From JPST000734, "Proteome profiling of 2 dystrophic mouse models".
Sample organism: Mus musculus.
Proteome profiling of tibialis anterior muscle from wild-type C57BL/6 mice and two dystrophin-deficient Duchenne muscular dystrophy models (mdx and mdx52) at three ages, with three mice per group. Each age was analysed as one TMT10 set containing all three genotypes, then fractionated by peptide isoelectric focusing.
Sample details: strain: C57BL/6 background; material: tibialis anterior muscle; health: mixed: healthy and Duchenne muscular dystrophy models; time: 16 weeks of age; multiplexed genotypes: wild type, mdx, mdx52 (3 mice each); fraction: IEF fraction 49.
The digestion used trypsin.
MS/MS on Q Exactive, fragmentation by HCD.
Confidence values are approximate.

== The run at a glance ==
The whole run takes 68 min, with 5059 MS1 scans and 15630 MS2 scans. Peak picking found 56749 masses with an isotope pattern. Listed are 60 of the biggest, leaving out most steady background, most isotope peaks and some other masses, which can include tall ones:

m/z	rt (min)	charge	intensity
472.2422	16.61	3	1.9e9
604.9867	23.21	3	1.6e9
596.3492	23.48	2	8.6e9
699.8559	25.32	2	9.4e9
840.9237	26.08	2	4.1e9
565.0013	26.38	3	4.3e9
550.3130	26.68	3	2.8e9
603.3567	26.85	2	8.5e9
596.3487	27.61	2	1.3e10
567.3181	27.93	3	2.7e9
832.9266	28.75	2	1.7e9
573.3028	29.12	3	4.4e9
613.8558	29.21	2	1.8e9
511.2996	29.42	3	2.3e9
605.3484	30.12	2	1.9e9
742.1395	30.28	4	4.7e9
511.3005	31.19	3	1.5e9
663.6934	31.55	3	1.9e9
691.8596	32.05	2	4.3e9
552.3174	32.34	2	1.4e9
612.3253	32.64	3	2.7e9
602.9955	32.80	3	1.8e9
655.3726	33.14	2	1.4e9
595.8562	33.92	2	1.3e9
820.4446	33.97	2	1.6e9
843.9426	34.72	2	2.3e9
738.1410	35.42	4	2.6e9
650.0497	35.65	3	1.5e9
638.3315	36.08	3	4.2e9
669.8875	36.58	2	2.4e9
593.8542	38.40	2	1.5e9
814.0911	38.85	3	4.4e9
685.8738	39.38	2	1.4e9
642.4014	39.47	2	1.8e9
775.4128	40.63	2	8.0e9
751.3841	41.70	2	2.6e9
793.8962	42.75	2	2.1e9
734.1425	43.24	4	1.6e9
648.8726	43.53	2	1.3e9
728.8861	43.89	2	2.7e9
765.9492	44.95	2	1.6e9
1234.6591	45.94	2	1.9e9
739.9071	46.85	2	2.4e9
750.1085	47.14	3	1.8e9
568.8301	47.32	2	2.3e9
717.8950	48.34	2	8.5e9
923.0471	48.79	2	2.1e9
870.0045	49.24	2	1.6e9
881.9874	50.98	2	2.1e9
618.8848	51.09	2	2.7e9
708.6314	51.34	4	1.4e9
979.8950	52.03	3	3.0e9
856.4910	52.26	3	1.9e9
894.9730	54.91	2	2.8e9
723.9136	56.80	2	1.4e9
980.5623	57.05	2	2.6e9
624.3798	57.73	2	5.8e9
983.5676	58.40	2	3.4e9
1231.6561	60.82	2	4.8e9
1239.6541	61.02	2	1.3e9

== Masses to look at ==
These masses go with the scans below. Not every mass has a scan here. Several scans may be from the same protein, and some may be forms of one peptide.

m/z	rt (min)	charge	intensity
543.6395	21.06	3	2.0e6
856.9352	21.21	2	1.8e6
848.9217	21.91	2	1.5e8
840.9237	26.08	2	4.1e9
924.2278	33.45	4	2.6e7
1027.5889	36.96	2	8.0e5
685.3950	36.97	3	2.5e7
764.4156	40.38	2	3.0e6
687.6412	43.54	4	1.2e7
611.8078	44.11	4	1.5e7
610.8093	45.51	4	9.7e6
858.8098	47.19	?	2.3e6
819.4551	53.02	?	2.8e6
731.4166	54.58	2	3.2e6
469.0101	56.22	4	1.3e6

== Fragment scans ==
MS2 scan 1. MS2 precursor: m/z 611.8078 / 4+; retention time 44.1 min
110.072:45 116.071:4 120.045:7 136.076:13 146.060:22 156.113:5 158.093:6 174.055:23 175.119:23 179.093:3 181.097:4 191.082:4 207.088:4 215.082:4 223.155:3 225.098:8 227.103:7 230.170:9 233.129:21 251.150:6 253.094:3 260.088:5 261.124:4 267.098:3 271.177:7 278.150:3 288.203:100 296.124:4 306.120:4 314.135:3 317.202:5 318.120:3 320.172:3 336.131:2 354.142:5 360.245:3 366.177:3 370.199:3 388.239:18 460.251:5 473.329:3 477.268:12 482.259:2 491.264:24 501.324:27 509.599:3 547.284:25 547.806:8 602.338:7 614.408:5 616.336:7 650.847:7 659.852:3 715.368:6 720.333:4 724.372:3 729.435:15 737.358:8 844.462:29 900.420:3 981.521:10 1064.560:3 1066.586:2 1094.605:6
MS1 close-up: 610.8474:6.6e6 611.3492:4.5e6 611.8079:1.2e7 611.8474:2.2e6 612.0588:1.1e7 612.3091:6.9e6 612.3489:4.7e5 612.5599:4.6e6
Peptide call: [+229.1629]-SALLDDHLHSEPYW[+3.9949]SGDLR [0.90]
Fragment annotation:
y2: 288.203
immonium H: 110.072
b6: 844.462
b3: 501.324
y5: 547.284
b7^2: 491.264
y1: 175.119
int(PY-CO): 233.129
b2: 388.239
b5: 729.435
immonium Y: 136.076
b7: 981.521
whole tag: 230.170
int(HS): 225.098
b8^2: 547.806
y6: 737.358
b9^2: 616.336
int(EP): 227.103
y2-NH3: 271.177
b10-H2O^2: 650.847
y1-NH3: 158.093
int(HL): 251.150
b8: 1094.605
b11-H2O^2: 715.368
b4: 614.408
y4: 460.251
b1: 317.202
int(HSE): 354.142
int(SGD): 260.088
y6-NH3: 720.333
int(SEP-H2O): 296.124
int(PY): 261.124
int(HS-H2O): 207.088
b10^2: 659.852
int(SEP): 314.135
b11^2: 724.372
a2: 360.245
a3: 473.329
int(DH): 253.094
int(DHL): 366.177
y7: 900.420
int(HL-CO): 223.155
b7-H2O^2: 482.259
int(HSE-H2O): 336.131

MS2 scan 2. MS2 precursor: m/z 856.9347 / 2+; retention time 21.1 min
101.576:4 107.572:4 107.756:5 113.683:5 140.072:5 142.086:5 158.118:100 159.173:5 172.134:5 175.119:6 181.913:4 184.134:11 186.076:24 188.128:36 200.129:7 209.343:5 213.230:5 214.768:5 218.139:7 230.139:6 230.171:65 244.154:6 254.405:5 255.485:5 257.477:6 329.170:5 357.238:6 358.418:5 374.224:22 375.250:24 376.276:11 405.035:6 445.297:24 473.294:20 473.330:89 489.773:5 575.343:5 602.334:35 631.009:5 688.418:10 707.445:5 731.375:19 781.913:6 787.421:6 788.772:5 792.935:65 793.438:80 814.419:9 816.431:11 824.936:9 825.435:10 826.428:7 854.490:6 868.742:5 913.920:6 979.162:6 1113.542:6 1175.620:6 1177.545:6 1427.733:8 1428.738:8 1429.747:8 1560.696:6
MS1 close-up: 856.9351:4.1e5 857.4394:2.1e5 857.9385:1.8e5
Peptide call: [+229.1629]-GSVEEM[+15.9949]M[+15.9949]SQPK[+229.1629] [0.99]
Fragment annotation:
y2: 473.330
whole tag: 230.171
b4: 602.334
a3: 445.297
b2: 374.224
b3: 473.294
b5: 731.375
y1: 376.276
precursor-CH4SO^2 iso1: 825.435
y4: 688.418
precursor-CH4SO^2: 824.936
b6-CH4SO: 814.419

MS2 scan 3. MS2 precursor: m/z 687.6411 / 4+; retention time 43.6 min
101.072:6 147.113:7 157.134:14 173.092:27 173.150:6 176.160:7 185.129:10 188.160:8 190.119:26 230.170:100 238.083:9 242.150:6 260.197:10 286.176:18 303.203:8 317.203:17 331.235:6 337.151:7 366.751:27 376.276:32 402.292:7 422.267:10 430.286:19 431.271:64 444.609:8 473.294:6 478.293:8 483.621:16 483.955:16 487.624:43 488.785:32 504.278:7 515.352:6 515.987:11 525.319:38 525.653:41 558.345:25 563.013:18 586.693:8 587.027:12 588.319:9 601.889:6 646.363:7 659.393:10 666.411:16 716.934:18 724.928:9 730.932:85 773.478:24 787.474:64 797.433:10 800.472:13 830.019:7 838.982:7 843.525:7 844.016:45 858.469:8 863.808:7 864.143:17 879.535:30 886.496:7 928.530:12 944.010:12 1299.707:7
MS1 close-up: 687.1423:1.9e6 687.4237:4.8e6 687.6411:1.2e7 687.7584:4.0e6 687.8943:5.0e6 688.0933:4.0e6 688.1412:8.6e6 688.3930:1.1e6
Peptide call: [+229.1629]-SIQEIQE[+14.0157]LDK[+229.1629]DDESLRK[+229.1629] [0.85]
Fragment annotation:
whole tag: 230.170
y5^2: 431.271
y1: 376.276
y6^2: 488.785
y4^2: 366.751
b3: 558.345
b2: 430.286
b1: 317.203
y8^3 iso1: 483.955
y8^3: 483.621
b5: 800.472
b12^2: 944.010
b6: 928.530
y5-H2O^2: 422.267
y8^2: 724.928
int(DK[+229.1629]D): 588.319
b9: 1299.707
b11^2: 886.496
a2: 402.292
y10^2: 838.982
y5-H2O: 843.525
y2-NH3: 515.352
immonium Q: 101.072

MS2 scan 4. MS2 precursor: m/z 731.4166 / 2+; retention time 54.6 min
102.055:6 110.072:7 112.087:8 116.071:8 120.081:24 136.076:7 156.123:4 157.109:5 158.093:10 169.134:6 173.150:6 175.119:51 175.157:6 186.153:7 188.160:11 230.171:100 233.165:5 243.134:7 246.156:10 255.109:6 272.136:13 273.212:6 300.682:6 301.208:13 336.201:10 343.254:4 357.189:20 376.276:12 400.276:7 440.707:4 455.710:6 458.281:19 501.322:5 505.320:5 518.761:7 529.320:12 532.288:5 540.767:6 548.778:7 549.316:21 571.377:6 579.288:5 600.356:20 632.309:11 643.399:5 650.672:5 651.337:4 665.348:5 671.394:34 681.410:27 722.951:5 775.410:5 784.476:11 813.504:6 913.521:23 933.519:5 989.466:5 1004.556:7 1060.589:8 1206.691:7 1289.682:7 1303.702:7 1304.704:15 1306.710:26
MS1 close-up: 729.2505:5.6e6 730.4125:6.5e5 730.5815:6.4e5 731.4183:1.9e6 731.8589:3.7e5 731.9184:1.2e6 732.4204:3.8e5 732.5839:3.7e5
Peptide call: [+229.1629]-K[+100.0160]AAALEFLNR [0.90]
Fragment annotation:
whole tag: 230.171
y1: 175.119
b4: 671.394
immonium F: 120.081
b6: 913.521
y4: 549.316
b3: 600.356
b1: 458.281
y2-NH3: 272.136
b2: 529.320
b5: 784.476
y1-NH3: 158.093
b7: 1060.589
immonium R-NH3: 112.087
y9: 1004.556
immonium E: 102.055
a4: 643.399
y8: 933.519
y1-H2O: 157.109
y4-NH3: 532.288
a2: 501.322

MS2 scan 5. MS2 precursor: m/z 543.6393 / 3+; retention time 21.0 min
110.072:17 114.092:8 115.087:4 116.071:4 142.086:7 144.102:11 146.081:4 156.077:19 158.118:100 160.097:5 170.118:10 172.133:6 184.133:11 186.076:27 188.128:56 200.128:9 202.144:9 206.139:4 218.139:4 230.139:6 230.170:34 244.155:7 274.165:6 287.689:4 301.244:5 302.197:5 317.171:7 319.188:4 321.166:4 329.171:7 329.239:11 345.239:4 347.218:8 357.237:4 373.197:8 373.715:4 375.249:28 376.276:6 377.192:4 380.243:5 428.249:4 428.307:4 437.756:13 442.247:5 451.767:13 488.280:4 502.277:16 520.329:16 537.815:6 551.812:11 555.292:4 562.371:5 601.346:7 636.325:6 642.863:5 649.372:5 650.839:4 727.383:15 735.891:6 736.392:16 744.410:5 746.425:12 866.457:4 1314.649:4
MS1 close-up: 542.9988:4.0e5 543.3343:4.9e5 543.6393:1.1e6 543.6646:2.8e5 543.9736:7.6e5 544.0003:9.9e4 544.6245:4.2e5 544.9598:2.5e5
Peptide call: [+229.1629]-VVD[-18.0106]SDRPEGSK[+229.1629] [0.40] / [+229.1629]-VVDSD[-18.0106]RPEGSK[+229.1629] [0.40] / [+229.1629]-VVDS[-18.0106]DRPEGSK[+229.1629] [0.15]
Localization is not certain.
Fragment annotation for the first candidate:
whole tag: 230.170
y3: 520.329
b5: 727.383
y6^2: 451.767
y5: 746.425
b1: 329.239
y1: 376.276
a1: 301.244
b6^2: 442.247
y4: 649.372
b6-NH3: 866.457
y5^2: 373.715
b2: 428.307
y10^2: 650.839
b8^2: 555.292

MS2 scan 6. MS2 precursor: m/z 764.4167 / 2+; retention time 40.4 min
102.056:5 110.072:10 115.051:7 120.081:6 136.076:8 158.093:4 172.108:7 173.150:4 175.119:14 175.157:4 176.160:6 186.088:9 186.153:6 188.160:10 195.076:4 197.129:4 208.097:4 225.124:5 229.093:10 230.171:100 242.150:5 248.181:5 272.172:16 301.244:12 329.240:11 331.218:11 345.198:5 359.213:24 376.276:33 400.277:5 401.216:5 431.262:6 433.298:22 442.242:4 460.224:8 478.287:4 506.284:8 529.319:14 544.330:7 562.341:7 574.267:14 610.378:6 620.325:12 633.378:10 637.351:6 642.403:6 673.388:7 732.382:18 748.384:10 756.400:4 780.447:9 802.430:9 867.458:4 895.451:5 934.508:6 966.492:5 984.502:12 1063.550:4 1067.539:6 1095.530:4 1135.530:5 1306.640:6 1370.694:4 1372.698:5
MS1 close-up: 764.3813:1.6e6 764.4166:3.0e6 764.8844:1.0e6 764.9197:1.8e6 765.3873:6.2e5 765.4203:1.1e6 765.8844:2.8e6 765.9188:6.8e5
Peptide call: [+229.1629]-EFNQFAEGK[+229.1629] [0.99]
Fragment annotation:
whole tag: 230.171
y1: 376.276
b1: 359.213
y2: 433.298
b3: 620.325
a1: 331.218
y4: 633.378
b4: 748.384
y5: 780.447
b2: 506.284
y3-H2O: 544.330
y3: 562.341
a7: 1067.539
immonium F: 120.081
b5: 895.451
b8-NH3: 1135.530
immonium E: 102.056
b6: 966.492
a5: 867.458
b7: 1095.530
a2: 478.287

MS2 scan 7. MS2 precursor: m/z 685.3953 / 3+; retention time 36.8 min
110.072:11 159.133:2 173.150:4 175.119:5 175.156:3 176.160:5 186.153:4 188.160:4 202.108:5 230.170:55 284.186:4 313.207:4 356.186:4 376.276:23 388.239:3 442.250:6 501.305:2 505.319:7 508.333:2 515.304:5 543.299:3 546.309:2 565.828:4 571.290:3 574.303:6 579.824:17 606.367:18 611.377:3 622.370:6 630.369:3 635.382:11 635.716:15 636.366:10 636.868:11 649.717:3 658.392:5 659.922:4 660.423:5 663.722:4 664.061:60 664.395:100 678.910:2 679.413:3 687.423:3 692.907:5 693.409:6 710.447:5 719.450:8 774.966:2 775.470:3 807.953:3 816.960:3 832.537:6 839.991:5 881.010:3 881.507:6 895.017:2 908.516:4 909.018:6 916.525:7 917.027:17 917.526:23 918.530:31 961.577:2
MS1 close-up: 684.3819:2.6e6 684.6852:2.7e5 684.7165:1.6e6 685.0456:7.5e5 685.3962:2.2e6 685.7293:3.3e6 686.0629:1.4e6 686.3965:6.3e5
Peptide call: [+229.1629]-M[+15.9949]EETK[+229.1629]ELITEK[+229.1629] [0.90]
Fragment annotation:
precursor-CH4SO^3 iso1: 664.395
precursor-CH4SO^3: 664.061
whole tag: 230.170
y1: 376.276
y3: 606.367
y4: 719.450
y2: 505.319
y5: 832.537
b2-CH4SO: 442.250
y8^2: 710.447
y7^2 iso1: 660.423
y7^2: 659.922
b3-CH4SO: 571.290
y9^2 iso1: 775.470
y9^2: 774.966
y6: 961.577

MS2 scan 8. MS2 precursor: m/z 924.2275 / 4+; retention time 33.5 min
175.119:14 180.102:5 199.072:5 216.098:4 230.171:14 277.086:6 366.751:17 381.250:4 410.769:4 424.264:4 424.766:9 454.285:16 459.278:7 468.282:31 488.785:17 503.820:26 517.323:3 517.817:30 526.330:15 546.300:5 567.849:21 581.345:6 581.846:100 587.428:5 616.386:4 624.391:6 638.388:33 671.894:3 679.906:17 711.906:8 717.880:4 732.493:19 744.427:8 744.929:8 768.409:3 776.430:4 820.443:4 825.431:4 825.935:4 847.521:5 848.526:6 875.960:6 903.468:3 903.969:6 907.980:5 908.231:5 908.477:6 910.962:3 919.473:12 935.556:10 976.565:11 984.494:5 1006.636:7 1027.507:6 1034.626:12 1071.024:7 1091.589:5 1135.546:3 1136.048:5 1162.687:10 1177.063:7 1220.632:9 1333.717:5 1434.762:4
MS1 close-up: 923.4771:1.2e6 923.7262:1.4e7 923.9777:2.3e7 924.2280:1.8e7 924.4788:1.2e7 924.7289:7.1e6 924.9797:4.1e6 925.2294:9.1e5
Peptide call: [+229.1629]-K[+229.1629]SSSSVQLM[+15.9949]ESSESTNTTIEDEDTK[+229.1629]VR via the M+2 peak [0.99]
Fragment annotation:
b7^2: 581.846
b8^2: 638.388
b5^2: 468.282
b6^2: 517.817
y4: 732.493
y4^2: 366.751
y6^2: 488.785
whole tag: 230.171
y1: 175.119
y14^2: 919.473
b6: 1034.626
y6: 976.565
b7: 1162.687
b5: 935.556
y8: 1220.632
b4^2: 424.766
b9^2: 711.906
b5-H2O^2: 459.278
y17^2: 1071.024
a6: 1006.636
y16^2: 1027.507
int(M[+15.9949]E): 277.086
b4: 848.526
y13^2: 875.960
y9: 1333.717
b1: 587.428
y18^2 iso1: 1136.048
y5: 847.521
y7: 1091.589
y7^2: 546.300
y12^2 iso1: 825.935
b3^2: 381.250
int(TN): 216.098
y10^2: 717.880
b10^2: 776.430
y10: 1434.762
y12^2: 825.431
y5^2: 424.264
y14-NH3^2: 910.962
y11^2: 768.409
y18^2: 1135.546

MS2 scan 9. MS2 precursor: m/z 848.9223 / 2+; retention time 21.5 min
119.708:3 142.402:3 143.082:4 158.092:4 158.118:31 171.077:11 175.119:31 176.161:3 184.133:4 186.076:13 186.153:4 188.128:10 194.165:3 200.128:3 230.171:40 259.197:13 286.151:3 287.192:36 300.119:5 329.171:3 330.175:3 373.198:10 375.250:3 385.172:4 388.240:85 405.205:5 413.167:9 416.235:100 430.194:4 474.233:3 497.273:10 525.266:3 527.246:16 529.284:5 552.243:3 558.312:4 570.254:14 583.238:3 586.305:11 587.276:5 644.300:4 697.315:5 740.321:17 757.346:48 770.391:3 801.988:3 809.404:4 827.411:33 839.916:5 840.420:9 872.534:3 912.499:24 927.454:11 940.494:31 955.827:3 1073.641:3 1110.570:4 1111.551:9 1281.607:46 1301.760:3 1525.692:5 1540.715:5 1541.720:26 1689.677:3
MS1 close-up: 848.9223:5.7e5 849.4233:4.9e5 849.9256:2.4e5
Peptide call: [+229.1629]-GEP[+15.9949]GPSGLP[+15.9949]GP[+15.9949]P[+15.9949]GER [0.75]
Fragment annotation:
b2: 416.235
a2: 388.240
y7: 757.346
y13: 1281.607
whole tag: 230.171
b1: 287.192
b7: 827.411
b8: 940.494
y1: 175.119
a8: 912.499
y7-NH3: 740.321
y5-NH3: 570.254
a1: 259.197
int(P[+15.9949]G): 171.077
y9: 927.454
b4: 586.305
precursor-H2O^2 iso1: 840.420
int(P[+15.9949]P[+15.9949]GE): 413.167
int(EP[+15.9949]G): 300.119
b3: 529.284
precursor-H2O^2: 839.916
y5: 587.276
y14-NH3^2: 697.315
a4: 558.312
b7-H2O: 809.404
b10: 1110.570
int(P[+15.9949]G-CO): 143.082
y1-NH3: 158.092
y6: 644.300
int(P[+15.9949]GPSGL): 525.266
int(P[+15.9949]GP[+15.9949]P[+15.9949]GE): 583.238
y4: 474.233
b6: 770.391
y2-H2O: 286.151

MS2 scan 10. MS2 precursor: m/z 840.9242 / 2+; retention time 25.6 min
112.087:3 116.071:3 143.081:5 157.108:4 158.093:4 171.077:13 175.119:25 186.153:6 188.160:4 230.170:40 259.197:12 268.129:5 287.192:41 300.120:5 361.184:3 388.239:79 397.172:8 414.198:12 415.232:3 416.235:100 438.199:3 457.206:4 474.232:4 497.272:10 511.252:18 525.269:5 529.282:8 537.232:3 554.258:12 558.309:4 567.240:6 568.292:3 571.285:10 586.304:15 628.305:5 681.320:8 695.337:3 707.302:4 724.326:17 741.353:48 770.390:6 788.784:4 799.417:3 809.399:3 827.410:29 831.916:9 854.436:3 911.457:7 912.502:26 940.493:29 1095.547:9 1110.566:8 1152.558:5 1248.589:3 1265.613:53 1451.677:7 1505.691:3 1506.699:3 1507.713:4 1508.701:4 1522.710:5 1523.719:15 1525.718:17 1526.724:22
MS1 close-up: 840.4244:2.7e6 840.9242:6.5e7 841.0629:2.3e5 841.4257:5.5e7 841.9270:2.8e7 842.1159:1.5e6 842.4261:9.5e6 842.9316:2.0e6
Peptide call: [+229.1629]-GEP[+15.9949]GPSGLP[+15.9949]GPP[+15.9949]GER [0.90]
Fragment annotation:
b2: 416.235
a2: 388.239
y13: 1265.613
y7: 741.353
b1: 287.192
whole tag: 230.170
b8: 940.493
b7: 827.410
a8: 912.502
y1: 175.119
y7-NH3: 724.326
b4: 586.304
int(P[+15.9949]G): 171.077
a1: 259.197
y5-NH3: 554.258
y5: 571.285
y11: 1095.547
precursor-H2O^2: 831.916
b10: 1110.566
b3: 529.282
int(EP[+15.9949]GP): 397.172
y9: 911.457
int(P[+15.9949]GPP[+15.9949]GE): 567.240
b6: 770.390
int(EP[+15.9949]G): 300.120
int(P[+15.9949]GP): 268.129
int(P[+15.9949]GPSGL): 525.269
y12: 1152.558
int(P[+15.9949]G-CO): 143.081
y6: 628.305
a4: 558.309
y4: 474.232
y1-NH3: 158.093
y1-H2O: 157.108
y4-NH3: 457.206
immonium R-NH3: 112.087
y8: 854.436
a7: 799.417
y13-NH3: 1248.589
b7-H2O: 809.399
b4-H2O: 568.292
y3: 361.184
int(P[+15.9949]GPP[+15.9949]G): 438.199

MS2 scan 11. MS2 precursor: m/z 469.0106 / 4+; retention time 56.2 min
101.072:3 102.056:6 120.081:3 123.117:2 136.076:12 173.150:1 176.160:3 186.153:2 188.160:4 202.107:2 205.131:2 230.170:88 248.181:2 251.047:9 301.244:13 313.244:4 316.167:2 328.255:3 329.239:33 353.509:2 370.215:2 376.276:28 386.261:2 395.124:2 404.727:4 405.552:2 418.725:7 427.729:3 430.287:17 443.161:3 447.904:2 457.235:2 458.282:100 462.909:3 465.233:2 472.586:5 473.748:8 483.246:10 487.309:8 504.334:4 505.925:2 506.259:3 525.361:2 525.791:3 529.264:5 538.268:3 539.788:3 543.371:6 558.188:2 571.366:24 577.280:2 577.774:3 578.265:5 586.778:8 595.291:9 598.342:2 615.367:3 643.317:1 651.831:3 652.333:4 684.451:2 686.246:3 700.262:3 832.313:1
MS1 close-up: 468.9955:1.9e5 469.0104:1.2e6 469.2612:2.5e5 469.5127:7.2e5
Peptide call: [+229.1629]-VEILNELYQQK[+229.1629] with a calcium ion in place of two protons (+37.947 Da) (unlocalised) [0.90]
Fragment annotation:
b2: 458.282
whole tag: 230.170
b1: 329.239
y1: 376.276
b3: 571.366
a2: 430.287
a1: 301.244
immonium Y: 136.076
y7^2: 595.291
y7-NH3^2: 586.778
y2-NH3: 487.309
a3: 543.371
immonium E: 102.056
y6-H2O^2: 529.264
y2: 504.334
y8^2 iso1: 652.333
y3-NH3: 615.367
immonium Q: 101.072
y6^2: 538.268
y8^2: 651.831
b4: 684.451
int(NE[+37.9469]LY): 558.188
int(LNE[+37.9469]): 395.124
y8-NH3^2: 643.317

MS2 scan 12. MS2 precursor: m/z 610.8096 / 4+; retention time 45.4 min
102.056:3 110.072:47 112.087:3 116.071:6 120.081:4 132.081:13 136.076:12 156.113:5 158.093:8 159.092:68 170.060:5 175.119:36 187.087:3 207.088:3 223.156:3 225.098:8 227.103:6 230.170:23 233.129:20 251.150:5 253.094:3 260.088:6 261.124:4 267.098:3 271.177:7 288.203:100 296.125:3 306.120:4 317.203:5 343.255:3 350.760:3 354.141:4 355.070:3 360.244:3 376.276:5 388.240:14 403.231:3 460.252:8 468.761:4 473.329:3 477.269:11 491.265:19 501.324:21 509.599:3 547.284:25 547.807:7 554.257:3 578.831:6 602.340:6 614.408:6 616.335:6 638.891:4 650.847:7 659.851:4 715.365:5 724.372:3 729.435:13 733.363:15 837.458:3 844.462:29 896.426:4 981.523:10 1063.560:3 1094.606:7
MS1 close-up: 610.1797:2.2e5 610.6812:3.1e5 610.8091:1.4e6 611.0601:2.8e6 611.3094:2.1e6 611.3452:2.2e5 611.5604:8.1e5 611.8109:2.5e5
Against scan 1, this peptide measures about 3.99 Da lighter. The peaks in common include scan 1's b8^2, b9^2, b10^2, b11^2, y1, y2, y4 and y5. Shifted by that mass: scan 1's y6 to 733.363, y7 to 896.426.
Peptide call: [+229.1629]-SALLDDHLHSEPYWSGDLR [0.99]
Fragment annotation:
y2: 288.203
immonium W: 159.092
immonium H: 110.072
y1: 175.119
b6: 844.462
y5: 547.284
whole tag: 230.170
b3: 501.324
int(PY-CO): 233.129
b7^2: 491.265
y6: 733.363
b2: 388.240
b5: 729.435
immonium Y: 136.076
b7: 981.523
int(HS): 225.098
y4: 460.252
y1-NH3: 158.093
y2-NH3: 271.177
b10-H2O^2: 650.847
b8^2: 547.807
b8: 1094.606
b9^2: 616.335
b4: 614.408
int(EP): 227.103
int(SGD): 260.088
b1: 317.203
int(HL): 251.150
int(PY): 261.124
int(HSE): 354.141
b10^2: 659.851
y7: 896.426
int(HS-H2O): 207.088
immonium E: 102.056
int(HL-CO): 223.156
b11^2: 724.372
int(DH): 253.094
immonium R-NH3: 112.087
a3: 473.329
y3: 403.231
a2: 360.244

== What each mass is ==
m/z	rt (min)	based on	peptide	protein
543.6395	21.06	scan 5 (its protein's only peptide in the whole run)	[+229.1629]-VVD[-18.0106]SDRPEGSK[+229.1629] (site uncertain)	Cdh13 (rests on one peptide)
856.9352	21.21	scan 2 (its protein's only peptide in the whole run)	[+229.1629]-GSVEEM[+15.9949]M[+15.9949]SQPK[+229.1629]	Tex2 (rests on one peptide)
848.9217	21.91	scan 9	[+229.1629]-GEP[+15.9949]GPSGLP[+15.9949]GP[+15.9949]P[+15.9949]GER (uncertain)	Col1a1, if the peptide is right
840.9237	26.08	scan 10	[+229.1629]-GEP[+15.9949]GPSGLP[+15.9949]GPP[+15.9949]GER	Col1a1
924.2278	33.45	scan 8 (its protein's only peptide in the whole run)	[+229.1629]-K[+229.1629]SSSSVQLM[+15.9949]ESSESTNTTIEDEDTK[+229.1629]VR via the M+2 peak	Camk2a (rests on one peptide)
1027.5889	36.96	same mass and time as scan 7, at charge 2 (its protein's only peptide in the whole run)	[+229.1629]-M[+15.9949]EETK[+229.1629]ELITEK[+229.1629]	Fam210a (rests on one peptide)
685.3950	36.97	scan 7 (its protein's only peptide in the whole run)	[+229.1629]-M[+15.9949]EETK[+229.1629]ELITEK[+229.1629]	Fam210a (rests on one peptide)
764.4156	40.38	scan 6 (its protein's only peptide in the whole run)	[+229.1629]-EFNQFAEGK[+229.1629]	Dysf (rests on one peptide)
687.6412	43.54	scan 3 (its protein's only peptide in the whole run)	[+229.1629]-SIQEIQE[+14.0157]LDK[+229.1629]DDESLRK[+229.1629]	Arhgdia (rests on one peptide)
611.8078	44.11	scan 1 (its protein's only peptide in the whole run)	[+229.1629]-SALLDDHLHSEPYW[+3.9949]SGDLR	Sun2 (rests on one peptide)
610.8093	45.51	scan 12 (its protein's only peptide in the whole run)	[+229.1629]-SALLDDHLHSEPYWSGDLR	Sun2 (rests on one peptide)
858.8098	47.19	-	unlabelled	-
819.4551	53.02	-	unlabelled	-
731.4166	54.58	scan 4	[+229.1629]-K[+100.0160]AAALEFLNR	Stip1
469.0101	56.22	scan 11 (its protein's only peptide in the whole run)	[+229.1629]-VEILNELYQQK[+229.1629] and a calcium ion in place of two protons (+37.947 Da), position not fixed by the fragments	Mia3 (rests on one peptide)